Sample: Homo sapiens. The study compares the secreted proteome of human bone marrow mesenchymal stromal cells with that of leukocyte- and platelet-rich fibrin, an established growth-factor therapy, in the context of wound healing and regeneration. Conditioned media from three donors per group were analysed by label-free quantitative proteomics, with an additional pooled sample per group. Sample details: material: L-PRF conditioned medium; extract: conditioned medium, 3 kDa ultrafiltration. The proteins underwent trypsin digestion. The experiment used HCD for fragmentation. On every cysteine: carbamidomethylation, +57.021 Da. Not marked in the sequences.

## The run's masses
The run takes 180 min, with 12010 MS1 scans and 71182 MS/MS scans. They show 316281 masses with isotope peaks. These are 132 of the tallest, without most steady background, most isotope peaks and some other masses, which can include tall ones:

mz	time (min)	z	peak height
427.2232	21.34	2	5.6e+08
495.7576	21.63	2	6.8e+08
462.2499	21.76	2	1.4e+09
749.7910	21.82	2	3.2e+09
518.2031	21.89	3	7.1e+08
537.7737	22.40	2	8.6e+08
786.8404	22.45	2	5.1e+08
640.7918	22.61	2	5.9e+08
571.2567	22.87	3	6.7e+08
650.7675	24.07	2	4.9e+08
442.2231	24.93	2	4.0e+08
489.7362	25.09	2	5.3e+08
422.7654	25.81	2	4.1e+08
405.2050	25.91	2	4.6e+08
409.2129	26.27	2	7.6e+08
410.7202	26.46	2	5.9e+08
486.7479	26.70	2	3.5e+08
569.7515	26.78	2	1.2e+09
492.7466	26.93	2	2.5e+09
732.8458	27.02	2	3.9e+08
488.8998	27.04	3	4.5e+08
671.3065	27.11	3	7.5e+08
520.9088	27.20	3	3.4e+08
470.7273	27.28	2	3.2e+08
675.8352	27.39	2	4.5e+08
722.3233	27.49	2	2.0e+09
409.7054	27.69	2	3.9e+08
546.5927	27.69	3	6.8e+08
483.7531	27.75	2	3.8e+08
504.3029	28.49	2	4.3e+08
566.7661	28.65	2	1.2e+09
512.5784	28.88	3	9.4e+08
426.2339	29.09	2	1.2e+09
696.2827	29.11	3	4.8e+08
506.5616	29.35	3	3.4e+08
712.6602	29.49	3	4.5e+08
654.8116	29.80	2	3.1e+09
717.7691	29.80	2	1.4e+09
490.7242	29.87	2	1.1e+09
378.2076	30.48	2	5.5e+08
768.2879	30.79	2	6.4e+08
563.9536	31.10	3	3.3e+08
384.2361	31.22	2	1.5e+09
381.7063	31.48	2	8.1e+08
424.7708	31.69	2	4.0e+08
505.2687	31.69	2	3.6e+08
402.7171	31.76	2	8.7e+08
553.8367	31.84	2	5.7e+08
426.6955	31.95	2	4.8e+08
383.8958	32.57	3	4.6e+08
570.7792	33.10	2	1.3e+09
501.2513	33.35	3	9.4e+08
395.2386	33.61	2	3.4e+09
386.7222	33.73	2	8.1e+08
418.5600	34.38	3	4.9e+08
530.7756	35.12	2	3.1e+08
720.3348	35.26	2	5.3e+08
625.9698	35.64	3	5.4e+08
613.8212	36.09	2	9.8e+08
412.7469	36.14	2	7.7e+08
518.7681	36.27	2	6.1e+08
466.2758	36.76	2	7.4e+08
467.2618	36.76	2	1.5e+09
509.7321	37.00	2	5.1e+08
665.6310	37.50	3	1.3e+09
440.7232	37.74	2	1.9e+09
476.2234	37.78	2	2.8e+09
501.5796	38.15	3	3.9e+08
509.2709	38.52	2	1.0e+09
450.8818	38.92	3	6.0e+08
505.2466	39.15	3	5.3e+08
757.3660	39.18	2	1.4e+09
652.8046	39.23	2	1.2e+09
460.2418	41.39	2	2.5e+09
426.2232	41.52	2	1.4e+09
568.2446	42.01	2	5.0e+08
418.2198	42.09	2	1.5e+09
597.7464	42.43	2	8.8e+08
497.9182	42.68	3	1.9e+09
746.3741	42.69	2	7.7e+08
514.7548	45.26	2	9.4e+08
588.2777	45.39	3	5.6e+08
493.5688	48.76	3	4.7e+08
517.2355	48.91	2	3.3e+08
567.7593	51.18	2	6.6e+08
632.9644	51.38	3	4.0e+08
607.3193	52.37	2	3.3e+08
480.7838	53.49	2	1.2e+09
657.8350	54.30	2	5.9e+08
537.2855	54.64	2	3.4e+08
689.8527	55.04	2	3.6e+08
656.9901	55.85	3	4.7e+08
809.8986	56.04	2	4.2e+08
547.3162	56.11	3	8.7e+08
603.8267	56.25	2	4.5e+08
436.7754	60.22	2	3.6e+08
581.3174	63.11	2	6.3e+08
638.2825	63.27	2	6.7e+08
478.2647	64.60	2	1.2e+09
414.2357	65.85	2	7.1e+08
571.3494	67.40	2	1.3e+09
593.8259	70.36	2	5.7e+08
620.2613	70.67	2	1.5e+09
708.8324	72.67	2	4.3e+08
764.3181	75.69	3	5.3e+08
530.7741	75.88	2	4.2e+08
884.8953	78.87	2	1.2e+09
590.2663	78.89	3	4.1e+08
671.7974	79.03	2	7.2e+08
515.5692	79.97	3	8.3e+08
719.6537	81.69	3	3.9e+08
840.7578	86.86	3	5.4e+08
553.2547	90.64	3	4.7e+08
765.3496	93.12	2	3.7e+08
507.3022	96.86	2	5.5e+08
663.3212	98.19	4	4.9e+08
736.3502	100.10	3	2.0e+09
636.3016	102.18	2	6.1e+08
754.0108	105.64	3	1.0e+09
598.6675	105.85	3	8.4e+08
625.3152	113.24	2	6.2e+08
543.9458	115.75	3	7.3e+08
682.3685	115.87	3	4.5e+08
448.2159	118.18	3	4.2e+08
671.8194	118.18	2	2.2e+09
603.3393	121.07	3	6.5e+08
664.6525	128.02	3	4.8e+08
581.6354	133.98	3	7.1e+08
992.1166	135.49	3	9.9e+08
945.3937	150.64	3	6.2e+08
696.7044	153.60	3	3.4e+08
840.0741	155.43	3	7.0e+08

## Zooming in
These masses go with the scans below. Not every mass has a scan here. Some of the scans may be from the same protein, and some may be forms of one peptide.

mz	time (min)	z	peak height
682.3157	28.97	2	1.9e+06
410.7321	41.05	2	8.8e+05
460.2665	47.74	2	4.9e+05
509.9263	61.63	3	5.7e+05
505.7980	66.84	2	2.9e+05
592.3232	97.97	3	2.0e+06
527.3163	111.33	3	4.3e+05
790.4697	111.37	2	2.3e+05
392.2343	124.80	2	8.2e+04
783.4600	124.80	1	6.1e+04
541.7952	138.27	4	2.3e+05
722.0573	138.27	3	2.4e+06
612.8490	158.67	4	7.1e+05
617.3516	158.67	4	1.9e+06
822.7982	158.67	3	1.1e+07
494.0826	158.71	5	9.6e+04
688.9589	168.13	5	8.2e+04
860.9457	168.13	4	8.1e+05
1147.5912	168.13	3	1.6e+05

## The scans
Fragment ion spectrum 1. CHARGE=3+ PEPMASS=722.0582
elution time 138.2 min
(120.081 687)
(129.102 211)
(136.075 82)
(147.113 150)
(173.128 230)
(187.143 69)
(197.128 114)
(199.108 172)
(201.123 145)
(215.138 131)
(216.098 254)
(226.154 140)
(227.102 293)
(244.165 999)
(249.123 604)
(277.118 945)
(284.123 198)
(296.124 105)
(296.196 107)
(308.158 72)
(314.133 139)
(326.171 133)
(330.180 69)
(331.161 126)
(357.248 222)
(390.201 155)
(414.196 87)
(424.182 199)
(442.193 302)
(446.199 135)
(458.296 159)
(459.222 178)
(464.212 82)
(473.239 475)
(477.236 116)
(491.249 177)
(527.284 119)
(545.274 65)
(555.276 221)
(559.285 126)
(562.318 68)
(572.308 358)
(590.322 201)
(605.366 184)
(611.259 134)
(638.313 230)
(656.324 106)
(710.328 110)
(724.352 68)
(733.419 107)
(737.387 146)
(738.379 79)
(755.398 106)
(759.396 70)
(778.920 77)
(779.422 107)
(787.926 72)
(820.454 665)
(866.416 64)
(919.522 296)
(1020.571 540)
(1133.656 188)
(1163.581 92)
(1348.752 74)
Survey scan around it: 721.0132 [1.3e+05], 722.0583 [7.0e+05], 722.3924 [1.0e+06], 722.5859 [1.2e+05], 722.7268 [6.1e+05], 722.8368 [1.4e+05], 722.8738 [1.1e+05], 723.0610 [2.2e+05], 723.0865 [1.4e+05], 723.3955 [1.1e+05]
Top candidate: FEITVPESQLTVSQFTLPK
Certainty: secure
What each peak is:
(120.081 687) imm F
(129.102 211) y1-H2O
(136.075 82) ?
(147.113 150) y1
(173.128 230) int TV-CO
(187.143 69) int IT-CO
(197.128 114) int VP
(199.108 172) int PE-CO
(201.123 145) int TV
(215.138 131) int IT
(216.098 254) int SQ
(226.154 140) y2-H2O
(227.102 293) int PE
(244.165 999) y2
(249.123 604) a2
(277.118 945) b2
(284.123 198) ?
(296.124 105) int PES-H2O
(296.196 107) ?
(308.158 72) int VPE-H2O
(314.133 139) int PES
(326.171 133) int VPE
(330.180 69) ?
(331.161 126) ?
(357.248 222) y3
(390.201 155) b3
(414.196 87) ?
(424.182 199) ?
(442.193 302) int PESQ
(446.199 135) ?
(458.296 159) y4
(459.222 178) ?
(464.212 82) int SQFT
(473.239 475) b4-H2O
(477.236 116) ?
(491.249 177) b4
(527.284 119) ?
(545.274 65) ?
(555.276 221) int PESQL
(559.285 126) ?
(562.318 68) ?
(572.308 358) b5-H2O
(590.322 201) b5
(605.366 184) y5
(611.259 134) ?
(638.313 230) ?
(656.324 106) int PESQLT
(710.328 110) ?
(724.352 68) ?
(733.419 107) y6
(737.387 146) ?
(738.379 79) ?
(755.398 106) ?
(759.396 70) ?
(778.920 77) y14-H2O 2+
(779.422 107) y14-H2O 2+ iso1
(787.926 72) y14 2+
(820.454 665) y7
(866.416 64) ?
(919.522 296) y8
(1020.571 540) y9
(1133.656 188) y10
(1163.581 92) ?
(1348.752 74) y12

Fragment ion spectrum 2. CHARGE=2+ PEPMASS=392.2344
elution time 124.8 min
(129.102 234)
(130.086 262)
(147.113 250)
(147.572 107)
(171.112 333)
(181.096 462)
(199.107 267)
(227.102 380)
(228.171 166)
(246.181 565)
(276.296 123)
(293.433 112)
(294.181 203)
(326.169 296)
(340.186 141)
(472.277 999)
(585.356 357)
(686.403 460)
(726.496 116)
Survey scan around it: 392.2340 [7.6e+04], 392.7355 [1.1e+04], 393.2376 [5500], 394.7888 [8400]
Top candidate: PTLPEVK
Certainty: secure
What each peak is:
(129.102 234) y1-H2O
(130.086 262) y1-NH3
(147.113 250) y1
(147.572 107) ?
(171.112 333) a2
(181.096 462) b2-H2O
(199.107 267) b2
(227.102 380) int PE
(228.171 166) y2-H2O
(246.181 565) y2
(276.296 123) ?
(293.433 112) ?
(294.181 203) b3-H2O
(326.169 296) int PEV
(340.186 141) int LPE
(472.277 999) y4
(585.356 357) y5
(686.403 460) y6
(726.496 116) ?

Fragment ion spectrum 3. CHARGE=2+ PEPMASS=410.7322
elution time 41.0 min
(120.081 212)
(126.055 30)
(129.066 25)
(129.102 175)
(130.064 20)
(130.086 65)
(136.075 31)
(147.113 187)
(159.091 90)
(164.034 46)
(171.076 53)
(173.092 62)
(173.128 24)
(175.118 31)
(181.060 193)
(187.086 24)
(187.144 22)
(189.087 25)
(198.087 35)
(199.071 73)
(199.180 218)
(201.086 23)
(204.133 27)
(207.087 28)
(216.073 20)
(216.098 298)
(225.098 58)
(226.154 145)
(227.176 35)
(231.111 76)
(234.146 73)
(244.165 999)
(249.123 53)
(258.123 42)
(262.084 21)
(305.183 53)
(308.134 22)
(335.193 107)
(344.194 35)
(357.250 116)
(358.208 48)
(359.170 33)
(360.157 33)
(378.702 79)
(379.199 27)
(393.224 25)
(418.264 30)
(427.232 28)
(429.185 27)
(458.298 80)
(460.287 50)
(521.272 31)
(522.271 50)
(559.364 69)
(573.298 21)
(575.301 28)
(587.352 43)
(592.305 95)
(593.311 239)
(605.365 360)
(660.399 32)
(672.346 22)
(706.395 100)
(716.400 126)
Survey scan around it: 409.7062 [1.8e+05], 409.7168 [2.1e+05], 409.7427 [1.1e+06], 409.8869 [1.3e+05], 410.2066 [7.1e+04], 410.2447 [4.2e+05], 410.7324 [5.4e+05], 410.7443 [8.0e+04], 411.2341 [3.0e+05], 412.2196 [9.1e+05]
Against scan 1, this peptide measures about 1343.70 Da lighter. Shared peaks include scan 1's y1, y2, y3, y4 and y5.
Top candidate: SQFTLPK
Certainty: secure
What each peak is:
(120.081 212) imm F
(126.055 30) ?
(129.066 25) ?
(129.102 175) y1-H2O
(130.064 20) ?
(130.086 65) y1-NH3
(136.075 31) ?
(147.113 187) y1
(159.091 90) ?
(164.034 46) ?
(171.076 53) ?
(173.092 62) ?
(173.128 24) ?
(175.118 31) ?
(181.060 193) ?
(187.086 24) ?
(187.144 22) ?
(189.087 25) ?
(198.087 35) b2-H2O
(199.071 73) b2-NH3
(199.180 218) ?
(201.086 23) ?
(204.133 27) ?
(207.087 28) ?
(216.073 20) ?
(216.098 298) b2
(225.098 58) ?
(226.154 145) y2-H2O
(227.176 35) ?
(231.111 76) int FT-H2O
(234.146 73) ?
(244.165 999) y2
(249.123 53) int FT
(258.123 42) ?
(262.084 21) ?
(305.183 53) ?
(308.134 22) ?
(335.193 107) ?
(344.194 35) ?
(357.250 116) y3
(358.208 48) y6-H2O 2+
(359.170 33) ?
(360.157 33) ?
(378.702 79) ?
(379.199 27) ?
(393.224 25) ?
(418.264 30) ?
(427.232 28) ?
(429.185 27) ?
(458.298 80) y4
(460.287 50) ?
(521.272 31) ?
(522.271 50) ?
(559.364 69) ?
(573.298 21) ?
(575.301 28) ?
(587.352 43) y5-H2O
(592.305 95) ?
(593.311 239) ?
(605.365 360) y5
(660.399 32) ?
(672.346 22) ?
(706.395 100) ?
(716.400 126) y6-NH3

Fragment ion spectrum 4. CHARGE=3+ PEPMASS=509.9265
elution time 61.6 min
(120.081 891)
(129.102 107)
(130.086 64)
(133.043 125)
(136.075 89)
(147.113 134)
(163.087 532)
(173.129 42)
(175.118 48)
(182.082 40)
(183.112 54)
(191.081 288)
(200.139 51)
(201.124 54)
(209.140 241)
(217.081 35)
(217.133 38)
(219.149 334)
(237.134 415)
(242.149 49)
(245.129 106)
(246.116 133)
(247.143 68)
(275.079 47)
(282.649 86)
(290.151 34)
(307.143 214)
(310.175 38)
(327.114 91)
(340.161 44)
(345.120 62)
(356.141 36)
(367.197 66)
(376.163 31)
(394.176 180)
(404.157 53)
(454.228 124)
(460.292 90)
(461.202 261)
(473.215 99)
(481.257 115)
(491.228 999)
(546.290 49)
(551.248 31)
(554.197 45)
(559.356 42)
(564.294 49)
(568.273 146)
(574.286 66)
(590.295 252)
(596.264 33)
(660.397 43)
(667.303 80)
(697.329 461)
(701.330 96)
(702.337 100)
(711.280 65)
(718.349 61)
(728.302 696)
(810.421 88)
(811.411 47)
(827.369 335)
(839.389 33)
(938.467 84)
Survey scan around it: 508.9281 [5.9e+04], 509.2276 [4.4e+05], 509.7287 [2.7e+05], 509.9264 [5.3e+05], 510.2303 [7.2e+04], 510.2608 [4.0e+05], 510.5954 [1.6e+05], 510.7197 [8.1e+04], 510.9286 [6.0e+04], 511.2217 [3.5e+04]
Top candidate: HVPFTDLQVPSCK
Certainty: secure
What each peak is:
(120.081 891) imm F
(129.102 107) y1-H2O
(130.086 64) y1-NH3
(133.043 125) imm C(cam)
(136.075 89) ?
(147.113 134) y1
(163.087 532) ?
(173.129 42) ?
(175.118 48) ?
(182.082 40) ?
(183.112 54) ?
(191.081 288) ?
(200.139 51) ?
(201.124 54) ?
(209.140 241) a2
(217.081 35) int TD
(217.133 38) int PF-CO
(219.149 334) ?
(237.134 415) b2
(242.149 49) int LQ
(245.129 106) int PF
(246.116 133) y4 2+
(247.143 68) ?
(275.079 47) ?
(282.649 86) b5-H2O 2+
(290.151 34) ?
(307.143 214) y2
(310.175 38) ?
(327.114 91) int PSC-H2O
(340.161 44) b6-H2O 2+
(345.120 62) int PSC
(356.141 36) ?
(367.197 66) ?
(376.163 31) y3-H2O
(394.176 180) y3
(404.157 53) ?
(454.228 124) ?
(460.292 90) ?
(461.202 261) int PFTD
(473.215 99) y4-H2O
(481.257 115) b4
(491.228 999) y4
(546.290 49) ?
(551.248 31) ?
(554.197 45) ?
(559.356 42) ?
(564.294 49) b5-H2O
(568.273 146) ?
(574.286 66) int PFTDL
(590.295 252) y5
(596.264 33) ?
(660.397 43) ?
(667.303 80) ?
(697.329 461) b6
(701.330 96) y6-NH3
(702.337 100) ?
(711.280 65) ?
(718.349 61) y6
(728.302 696) ?
(810.421 88) b7
(811.411 47) ?
(827.369 335) ?
(839.389 33) ?
(938.467 84) b8

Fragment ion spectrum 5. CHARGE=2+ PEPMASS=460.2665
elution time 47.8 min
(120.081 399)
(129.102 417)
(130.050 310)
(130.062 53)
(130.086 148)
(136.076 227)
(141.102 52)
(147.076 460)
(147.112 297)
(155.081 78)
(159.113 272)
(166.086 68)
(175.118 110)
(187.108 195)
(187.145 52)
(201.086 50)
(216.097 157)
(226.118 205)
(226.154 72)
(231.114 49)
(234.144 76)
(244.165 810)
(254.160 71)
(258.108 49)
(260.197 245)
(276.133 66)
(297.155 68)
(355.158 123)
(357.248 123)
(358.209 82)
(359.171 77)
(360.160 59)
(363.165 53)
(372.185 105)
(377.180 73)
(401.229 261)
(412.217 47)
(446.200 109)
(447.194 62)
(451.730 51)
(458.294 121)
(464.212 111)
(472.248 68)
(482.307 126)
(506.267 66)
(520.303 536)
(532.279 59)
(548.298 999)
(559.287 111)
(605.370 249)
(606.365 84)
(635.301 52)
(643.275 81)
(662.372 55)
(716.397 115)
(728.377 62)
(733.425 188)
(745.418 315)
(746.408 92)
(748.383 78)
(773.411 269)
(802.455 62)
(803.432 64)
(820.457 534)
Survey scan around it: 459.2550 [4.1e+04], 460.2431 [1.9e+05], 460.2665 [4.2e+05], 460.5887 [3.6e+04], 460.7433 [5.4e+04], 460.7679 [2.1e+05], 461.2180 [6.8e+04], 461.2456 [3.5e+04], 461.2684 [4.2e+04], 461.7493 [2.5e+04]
Compared with scan 3, this peptide measures about 99.07 Da heavier. Recurring here: that scan's y1, y2, y3, y4 and y5.
Top candidate: VSQFTLPK
Certainty: secure
What each peak is:
(120.081 399) imm F
(129.102 417) y1-H2O
(130.050 310) ?
(130.062 53) ?
(130.086 148) y1-NH3
(136.076 227) ?
(141.102 52) ?
(147.076 460) ?
(147.112 297) y1
(155.081 78) ?
(159.113 272) a2
(166.086 68) ?
(175.118 110) ?
(187.108 195) b2
(187.145 52) ?
(201.086 50) ?
(216.097 157) ?
(226.118 205) ?
(226.154 72) y2-H2O
(231.114 49) ?
(234.144 76) ?
(244.165 810) y2
(254.160 71) ?
(258.108 49) ?
(260.197 245) ?
(276.133 66) ?
(297.155 68) b3-H2O
(355.158 123) ?
(357.248 123) y3
(358.209 82) y6-H2O 2+
(359.171 77) int QFT-H2O
(360.160 59) ?
(363.165 53) int SQF
(372.185 105) ?
(377.180 73) int QFT
(401.229 261) ?
(412.217 47) ?
(446.200 109) ?
(447.194 62) ?
(451.730 51) ?
(458.294 121) y4
(464.212 111) int SQFT
(472.248 68) ?
(482.307 126) ?
(506.267 66) ?
(520.303 536) ?
(532.279 59) ?
(548.298 999) ?
(559.287 111) ?
(605.370 249) y5
(606.365 84) ?
(635.301 52) ?
(643.275 81) ?
(662.372 55) ?
(716.397 115) y6-NH3
(728.377 62) ?
(733.425 188) y6
(745.418 315) ?
(746.408 92) ?
(748.383 78) ?
(773.411 269) b7
(802.455 62) y7-H2O
(803.432 64) y7-NH3
(820.457 534) y7

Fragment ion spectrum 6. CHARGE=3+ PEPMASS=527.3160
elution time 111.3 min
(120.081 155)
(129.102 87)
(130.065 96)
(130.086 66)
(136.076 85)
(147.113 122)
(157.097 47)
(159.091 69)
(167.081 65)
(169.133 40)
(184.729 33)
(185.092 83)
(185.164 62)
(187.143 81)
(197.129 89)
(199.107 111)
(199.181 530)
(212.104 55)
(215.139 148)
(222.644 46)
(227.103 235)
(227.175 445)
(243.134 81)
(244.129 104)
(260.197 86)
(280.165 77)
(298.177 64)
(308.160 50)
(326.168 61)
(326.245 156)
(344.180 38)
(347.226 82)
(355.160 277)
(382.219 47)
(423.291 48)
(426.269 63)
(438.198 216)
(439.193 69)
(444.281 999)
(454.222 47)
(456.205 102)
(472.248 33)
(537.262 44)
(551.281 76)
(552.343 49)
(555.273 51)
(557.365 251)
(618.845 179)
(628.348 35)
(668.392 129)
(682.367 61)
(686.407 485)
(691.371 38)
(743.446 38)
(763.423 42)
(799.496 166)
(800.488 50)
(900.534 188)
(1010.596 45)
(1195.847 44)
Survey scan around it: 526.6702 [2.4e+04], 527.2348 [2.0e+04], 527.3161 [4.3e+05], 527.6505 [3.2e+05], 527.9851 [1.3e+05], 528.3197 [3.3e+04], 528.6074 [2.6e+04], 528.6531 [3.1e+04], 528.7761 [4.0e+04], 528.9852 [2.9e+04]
Top candidate: IIVPEQTIEIPSIK
Certainty: secure
What each peak is:
(120.081 155) ?
(129.102 87) y1-H2O
(130.065 96) ?
(130.086 66) y1-NH3
(136.076 85) ?
(147.113 122) y1
(157.097 47) int PS-CO
(159.091 69) ?
(167.081 65) int PS-H2O
(169.133 40) int VP-CO
(184.729 33) ?
(185.092 83) int PS
(185.164 62) ?
(187.143 81) int TI-CO
(197.129 89) int VP
(199.107 111) int PE-CO
(199.181 530) a2
(212.104 55) ?
(215.139 148) int TI
(222.644 46) y4 2+
(227.103 235) int PE
(227.175 445) b2
(243.134 81) int IE
(244.129 104) ?
(260.197 86) y2
(280.165 77) int IPS-H2O
(298.177 64) int IPS
(308.160 50) int VPE-H2O
(326.168 61) int VPE
(326.245 156) b3
(344.180 38) int TIE
(347.226 82) y3
(355.160 277) int PEQ
(382.219 47) ?
(423.291 48) b4
(426.269 63) y4-H2O
(438.198 216) ?
(439.193 69) ?
(444.281 999) y4
(454.222 47) ?
(456.205 102) int PEQT
(472.248 33) ?
(537.262 44) ?
(551.281 76) ?
(552.343 49) b5
(555.273 51) ?
(557.365 251) y5
(618.845 179) y11-H2O 2+
(628.348 35) ?
(668.392 129) y6-H2O
(682.367 61) ?
(686.407 485) y6
(691.371 38) ?
(743.446 38) ?
(763.423 42) b7-H2O
(799.496 166) y7
(800.488 50) ?
(900.534 188) y8
(1010.596 45) y9-H2O
(1195.847 44) ?

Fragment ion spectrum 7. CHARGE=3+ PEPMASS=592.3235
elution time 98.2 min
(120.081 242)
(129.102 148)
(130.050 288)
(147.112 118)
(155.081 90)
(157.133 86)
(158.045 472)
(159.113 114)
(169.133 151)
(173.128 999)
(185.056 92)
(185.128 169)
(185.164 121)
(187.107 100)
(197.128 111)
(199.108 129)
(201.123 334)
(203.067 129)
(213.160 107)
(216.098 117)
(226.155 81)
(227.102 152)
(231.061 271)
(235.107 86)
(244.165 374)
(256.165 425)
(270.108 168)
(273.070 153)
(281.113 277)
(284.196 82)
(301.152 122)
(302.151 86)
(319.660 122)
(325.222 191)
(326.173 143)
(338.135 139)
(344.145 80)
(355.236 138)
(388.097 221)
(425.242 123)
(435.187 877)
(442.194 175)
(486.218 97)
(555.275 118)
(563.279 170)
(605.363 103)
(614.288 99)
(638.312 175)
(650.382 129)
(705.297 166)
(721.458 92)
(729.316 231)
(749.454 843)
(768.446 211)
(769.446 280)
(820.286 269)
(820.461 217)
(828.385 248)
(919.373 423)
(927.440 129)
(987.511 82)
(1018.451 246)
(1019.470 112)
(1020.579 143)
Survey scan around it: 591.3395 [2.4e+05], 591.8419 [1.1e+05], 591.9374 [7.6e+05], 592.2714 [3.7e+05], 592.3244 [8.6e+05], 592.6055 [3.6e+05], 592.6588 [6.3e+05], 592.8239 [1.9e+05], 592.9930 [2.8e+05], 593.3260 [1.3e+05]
Against scan 1, this peptide measures about 389.20 Da lighter. Recurring here: scan 1's y1, y2, y5, y7 and y9. Moved by the same mass: scan 1's b5 to 201.123 (b2 here).
Top candidate: TVPESQLTVSQFTLPK
Certainty: favoured
What each peak is:
(120.081 242) imm F
(129.102 148) y1-H2O
(130.050 288) ?
(147.112 118) y1
(155.081 90) ?
(157.133 86) ?
(158.045 472) ?
(159.113 114) ?
(169.133 151) ?
(173.128 999) a2
(185.056 92) ?
(185.128 169) ?
(185.164 121) ?
(187.107 100) ?
(197.128 111) ?
(199.108 129) ?
(201.123 334) b2
(203.067 129) ?
(213.160 107) ?
(216.098 117) ?
(226.155 81) y2-H2O
(227.102 152) ?
(231.061 271) ?
(235.107 86) ?
(244.165 374) y2
(256.165 425) ?
(270.108 168) ?
(273.070 153) ?
(281.113 277) ?
(284.196 82) ?
(301.152 122) ?
(302.151 86) ?
(319.660 122) ?
(325.222 191) ?
(326.173 143) ?
(338.135 139) ?
(344.145 80) ?
(355.236 138) ?
(388.097 221) ?
(425.242 123) ?
(435.187 877) ?
(442.194 175) ?
(486.218 97) ?
(555.275 118) ?
(563.279 170) ?
(605.363 103) y5
(614.288 99) ?
(638.312 175) ?
(650.382 129) ?
(705.297 166) ?
(721.458 92) ?
(729.316 231) ?
(749.454 843) ?
(768.446 211) ?
(769.446 280) ?
(820.286 269) ?
(820.461 217) y7
(828.385 248) ?
(919.373 423) ?
(927.440 129) ?
(987.511 82) ?
(1018.451 246) ?
(1019.470 112) ?
(1020.579 143) y9

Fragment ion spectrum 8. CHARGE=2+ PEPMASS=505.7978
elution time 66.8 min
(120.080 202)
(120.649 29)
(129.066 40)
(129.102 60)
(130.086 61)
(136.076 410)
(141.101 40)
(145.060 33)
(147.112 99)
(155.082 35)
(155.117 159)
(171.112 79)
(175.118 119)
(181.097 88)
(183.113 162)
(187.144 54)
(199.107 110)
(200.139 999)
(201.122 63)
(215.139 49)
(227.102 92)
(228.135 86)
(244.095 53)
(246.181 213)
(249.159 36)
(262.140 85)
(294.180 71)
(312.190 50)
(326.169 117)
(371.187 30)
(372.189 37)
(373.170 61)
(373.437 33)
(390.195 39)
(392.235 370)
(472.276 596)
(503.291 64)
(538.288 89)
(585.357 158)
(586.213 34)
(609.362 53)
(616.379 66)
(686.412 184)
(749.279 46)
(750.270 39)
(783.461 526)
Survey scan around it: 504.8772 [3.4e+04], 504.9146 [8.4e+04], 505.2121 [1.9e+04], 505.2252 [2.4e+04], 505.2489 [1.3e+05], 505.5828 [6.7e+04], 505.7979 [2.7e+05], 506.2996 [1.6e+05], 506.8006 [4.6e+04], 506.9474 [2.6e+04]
Against scan 2, this peptide measures about 227.13 Da heavier. The peaks in common include scan 2's y1, y2, y4, y5 and y6.
Top candidate: NLPTLPEVK
Certainty: secure
What each peak is:
(120.080 202) ?
(120.649 29) ?
(129.066 40) ?
(129.102 60) y1-H2O
(130.086 61) y1-NH3
(136.076 410) ?
(141.101 40) ?
(145.060 33) ?
(147.112 99) y1
(155.082 35) ?
(155.117 159) ?
(171.112 79) int PT-CO
(175.118 119) ?
(181.097 88) int PT-H2O
(183.113 162) ?
(187.144 54) int TL-CO
(199.107 110) int PT
(200.139 999) a2
(201.122 63) ?
(215.139 49) int TL
(227.102 92) int PE
(228.135 86) b2
(244.095 53) ?
(246.181 213) y2
(249.159 36) ?
(262.140 85) ?
(294.180 71) int LPT-H2O
(312.190 50) int LPT
(326.169 117) int PEV
(371.187 30) ?
(372.189 37) ?
(373.170 61) ?
(373.437 33) ?
(390.195 39) ?
(392.235 370) y7 2+
(472.276 596) y4
(503.291 64) ?
(538.288 89) int PTLPE
(585.357 158) y5
(586.213 34) ?
(609.362 53) ?
(616.379 66) ?
(686.412 184) y6
(749.279 46) ?
(750.270 39) ?
(783.461 526) y7

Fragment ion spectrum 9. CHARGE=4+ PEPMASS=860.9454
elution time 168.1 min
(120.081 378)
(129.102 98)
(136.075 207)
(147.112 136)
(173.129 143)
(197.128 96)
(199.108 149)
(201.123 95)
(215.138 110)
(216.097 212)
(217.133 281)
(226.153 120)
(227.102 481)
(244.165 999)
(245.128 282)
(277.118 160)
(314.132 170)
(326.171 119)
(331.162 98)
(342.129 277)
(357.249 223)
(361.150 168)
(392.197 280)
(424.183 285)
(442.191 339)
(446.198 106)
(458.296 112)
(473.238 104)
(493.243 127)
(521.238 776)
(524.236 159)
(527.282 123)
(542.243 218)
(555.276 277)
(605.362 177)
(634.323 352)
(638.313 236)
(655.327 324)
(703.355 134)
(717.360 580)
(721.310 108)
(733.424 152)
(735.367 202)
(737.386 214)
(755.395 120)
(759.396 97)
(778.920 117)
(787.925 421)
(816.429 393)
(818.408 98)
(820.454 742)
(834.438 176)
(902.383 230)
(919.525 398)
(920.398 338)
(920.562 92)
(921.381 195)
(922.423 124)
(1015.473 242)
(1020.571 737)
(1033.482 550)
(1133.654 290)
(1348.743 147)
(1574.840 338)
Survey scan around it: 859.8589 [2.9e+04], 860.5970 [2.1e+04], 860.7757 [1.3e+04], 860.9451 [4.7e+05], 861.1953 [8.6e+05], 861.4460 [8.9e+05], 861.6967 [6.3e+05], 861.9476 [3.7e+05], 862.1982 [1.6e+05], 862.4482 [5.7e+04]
Compared with scan 1, the neutral mass is about 1276.60 Da heavier. The peaks in common include scan 1's y5, y6, y7, y8, y9, y10, y12 and y14 2+.
Top candidate: YSQPEDSLIPFFEITVPESQLTVSQFTLPK
Certainty: probable
What each peak is:
(120.081 378) imm F
(129.102 98) y1-H2O
(136.075 207) imm Y
(147.112 136) y1
(173.129 143) int SL-CO
(197.128 96) int VP
(199.108 149) int PE-CO
(201.123 95) int SL
(215.138 110) int IT
(216.097 212) int SQ
(217.133 281) int PF-CO
(226.153 120) y2-H2O
(227.102 481) int PE
(244.165 999) y2
(245.128 282) int PF
(277.118 160) int FE
(314.132 170) int PES
(326.171 119) int VPE
(331.162 98) ?
(342.129 277) int PED
(357.249 223) y3
(361.150 168) b3-H2O
(392.197 280) int PFF
(424.183 285) int FFE
(442.191 339) int SQPE
(446.198 106) ?
(458.296 112) y4
(473.238 104) ?
(493.243 127) ?
(521.238 776) int PFFE
(524.236 159) ?
(527.282 123) ?
(542.243 218) int PEDSL
(555.276 277) int PESQL
(605.362 177) y5
(634.323 352) int PFFEI
(638.313 236) ?
(655.327 324) int PEDSLI
(703.355 134) ?
(717.360 580) ?
(721.310 108) ?
(733.424 152) y6
(735.367 202) int PFFEIT
(737.386 214) ?
(755.395 120) ?
(759.396 97) ?
(778.920 117) y14-H2O 2+
(787.925 421) y14 2+
(816.429 393) ?
(818.408 98) ?
(820.454 742) y7
(834.438 176) ?
(902.383 230) b8-H2O
(919.525 398) y8
(920.398 338) b8
(920.562 92) ?
(921.381 195) ?
(922.423 124) ?
(1015.473 242) b9-H2O
(1020.571 737) y9
(1033.482 550) b9
(1133.654 290) y10
(1348.743 147) y12
(1574.840 338) y14

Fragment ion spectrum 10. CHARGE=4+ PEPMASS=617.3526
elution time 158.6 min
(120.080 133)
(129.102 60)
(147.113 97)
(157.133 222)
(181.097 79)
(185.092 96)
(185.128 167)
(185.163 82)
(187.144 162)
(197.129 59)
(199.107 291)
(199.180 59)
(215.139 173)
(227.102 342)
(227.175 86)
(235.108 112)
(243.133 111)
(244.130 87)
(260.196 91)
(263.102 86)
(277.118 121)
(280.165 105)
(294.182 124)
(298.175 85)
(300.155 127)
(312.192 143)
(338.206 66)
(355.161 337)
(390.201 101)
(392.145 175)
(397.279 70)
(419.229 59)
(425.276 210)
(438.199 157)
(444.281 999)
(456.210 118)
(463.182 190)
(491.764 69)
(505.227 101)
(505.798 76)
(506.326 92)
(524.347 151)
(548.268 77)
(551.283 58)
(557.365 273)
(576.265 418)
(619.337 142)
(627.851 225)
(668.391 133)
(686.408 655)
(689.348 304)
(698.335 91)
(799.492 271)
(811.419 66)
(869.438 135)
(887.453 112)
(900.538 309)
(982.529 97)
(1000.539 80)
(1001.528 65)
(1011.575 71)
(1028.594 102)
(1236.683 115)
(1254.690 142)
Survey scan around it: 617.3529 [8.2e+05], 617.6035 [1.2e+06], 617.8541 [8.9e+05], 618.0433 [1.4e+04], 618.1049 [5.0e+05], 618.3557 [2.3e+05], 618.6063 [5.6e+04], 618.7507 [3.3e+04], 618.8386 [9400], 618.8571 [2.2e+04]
Compared with scan 6, the neutral mass is about 886.46 Da heavier. Shared peaks include scan 6's y1, y2, y4, y5, y6, y7 and y8.
Top candidate: IADFELPTIIVPEQTIEIPSIK
Certainty: probable
What each peak is:
(120.080 133) imm F
(129.102 60) y1-H2O
(147.113 97) y1
(157.133 222) a2
(181.097 79) int PT-H2O
(185.092 96) int PS
(185.128 167) b2
(185.163 82) ?
(187.144 162) int TI-CO
(197.129 59) int VP
(199.107 291) int PT
(199.180 59) int II-CO
(215.139 173) int TI
(227.102 342) int PE
(227.175 86) int II
(235.108 112) int DF-CO
(243.133 111) int EL
(244.130 87) ?
(260.196 91) y2
(263.102 86) int DF
(277.118 121) int FE
(280.165 105) int IPS-H2O
(294.182 124) int LPT-H2O
(298.175 85) int IPS
(300.155 127) b3
(312.192 143) int LPT
(338.206 66) ?
(355.161 337) int PEQ
(390.201 101) int FEL
(392.145 175) int DFE
(397.279 70) ?
(419.229 59) ?
(425.276 210) int LPTI
(438.199 157) ?
(444.281 999) y4
(456.210 118) int PEQT
(463.182 190) int ADFE
(491.764 69) ?
(505.227 101) int DFEL
(505.798 76) y9-H2O 2+
(506.326 92) ?
(524.347 151) int PTIIV
(548.268 77) a5
(551.283 58) ?
(557.365 273) y5
(576.265 418) b5
(619.337 142) y11-NH3 2+
(627.851 225) y11 2+
(668.391 133) y6-H2O
(686.408 655) y6
(689.348 304) b6
(698.335 91) int PEQTIE
(799.492 271) y7
(811.419 66) ?
(869.438 135) b8-H2O
(887.453 112) b8
(900.538 309) y8
(982.529 97) b9-H2O
(1000.539 80) b9
(1001.528 65) ?
(1011.575 71) y9-NH3
(1028.594 102) y9
(1236.683 115) y11-H2O
(1254.690 142) y11

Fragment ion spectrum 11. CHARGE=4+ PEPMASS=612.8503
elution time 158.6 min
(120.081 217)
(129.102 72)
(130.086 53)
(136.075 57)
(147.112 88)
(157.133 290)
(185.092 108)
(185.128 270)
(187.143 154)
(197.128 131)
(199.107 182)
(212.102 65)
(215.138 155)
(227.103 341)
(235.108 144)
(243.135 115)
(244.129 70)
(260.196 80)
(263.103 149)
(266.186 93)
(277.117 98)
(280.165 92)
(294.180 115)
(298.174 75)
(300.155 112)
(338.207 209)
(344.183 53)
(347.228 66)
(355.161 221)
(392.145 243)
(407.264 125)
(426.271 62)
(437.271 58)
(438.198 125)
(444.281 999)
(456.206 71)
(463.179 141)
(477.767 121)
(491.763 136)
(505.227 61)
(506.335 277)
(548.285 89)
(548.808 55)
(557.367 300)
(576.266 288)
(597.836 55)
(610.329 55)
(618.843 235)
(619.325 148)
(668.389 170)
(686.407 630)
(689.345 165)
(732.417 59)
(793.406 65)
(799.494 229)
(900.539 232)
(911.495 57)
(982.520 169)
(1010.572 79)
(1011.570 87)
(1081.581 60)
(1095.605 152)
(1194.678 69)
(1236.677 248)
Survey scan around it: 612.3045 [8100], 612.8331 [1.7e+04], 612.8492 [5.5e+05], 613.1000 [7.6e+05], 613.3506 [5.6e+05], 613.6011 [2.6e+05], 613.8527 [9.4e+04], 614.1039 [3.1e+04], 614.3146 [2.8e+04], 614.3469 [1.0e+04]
Top candidate: no peptide assigned

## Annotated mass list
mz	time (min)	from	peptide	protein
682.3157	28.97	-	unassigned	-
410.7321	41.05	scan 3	SQFTLPK	APOB
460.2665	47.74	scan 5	VSQFTLPK	APOB
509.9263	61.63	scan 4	HVPFTDLQVPSCK	APOB
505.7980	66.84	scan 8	NLPTLPEVK	APOB
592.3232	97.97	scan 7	TVPESQLTVSQFTLPK (uncertain)	APOB, if the peptide is right
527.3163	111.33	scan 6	IIVPEQTIEIPSIK	APOB
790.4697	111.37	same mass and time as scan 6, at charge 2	IIVPEQTIEIPSIK	APOB
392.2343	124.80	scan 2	PTLPEVK	APOB
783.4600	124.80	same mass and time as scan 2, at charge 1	PTLPEVK	APOB
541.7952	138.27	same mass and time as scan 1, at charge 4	FEITVPESQLTVSQFTLPK	APOB
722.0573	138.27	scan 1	FEITVPESQLTVSQFTLPK	APOB
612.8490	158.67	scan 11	unassigned	-
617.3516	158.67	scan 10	IADFELPTIIVPEQTIEIPSIK	APOB
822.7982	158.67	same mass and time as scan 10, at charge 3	IADFELPTIIVPEQTIEIPSIK	APOB
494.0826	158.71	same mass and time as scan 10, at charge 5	IADFELPTIIVPEQTIEIPSIK	APOB
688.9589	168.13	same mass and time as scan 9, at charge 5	YSQPEDSLIPFFEITVPESQLTVSQFTLPK	APOB
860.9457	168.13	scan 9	YSQPEDSLIPFFEITVPESQLTVSQFTLPK	APOB
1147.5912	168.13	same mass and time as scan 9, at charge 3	YSQPEDSLIPFFEITVPESQLTVSQFTLPK	APOB

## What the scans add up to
- Scans 1, 2, 3, 4, 5, 6, 8, 9 and 10: 9 peptides of Apolipoprotein B-100 (APOB, P04114). These scans cover residues 3750-3762, 3782-3790, 3800-3829 and 3847-3868 of its 4563 residues. Scan 7 may belong here too.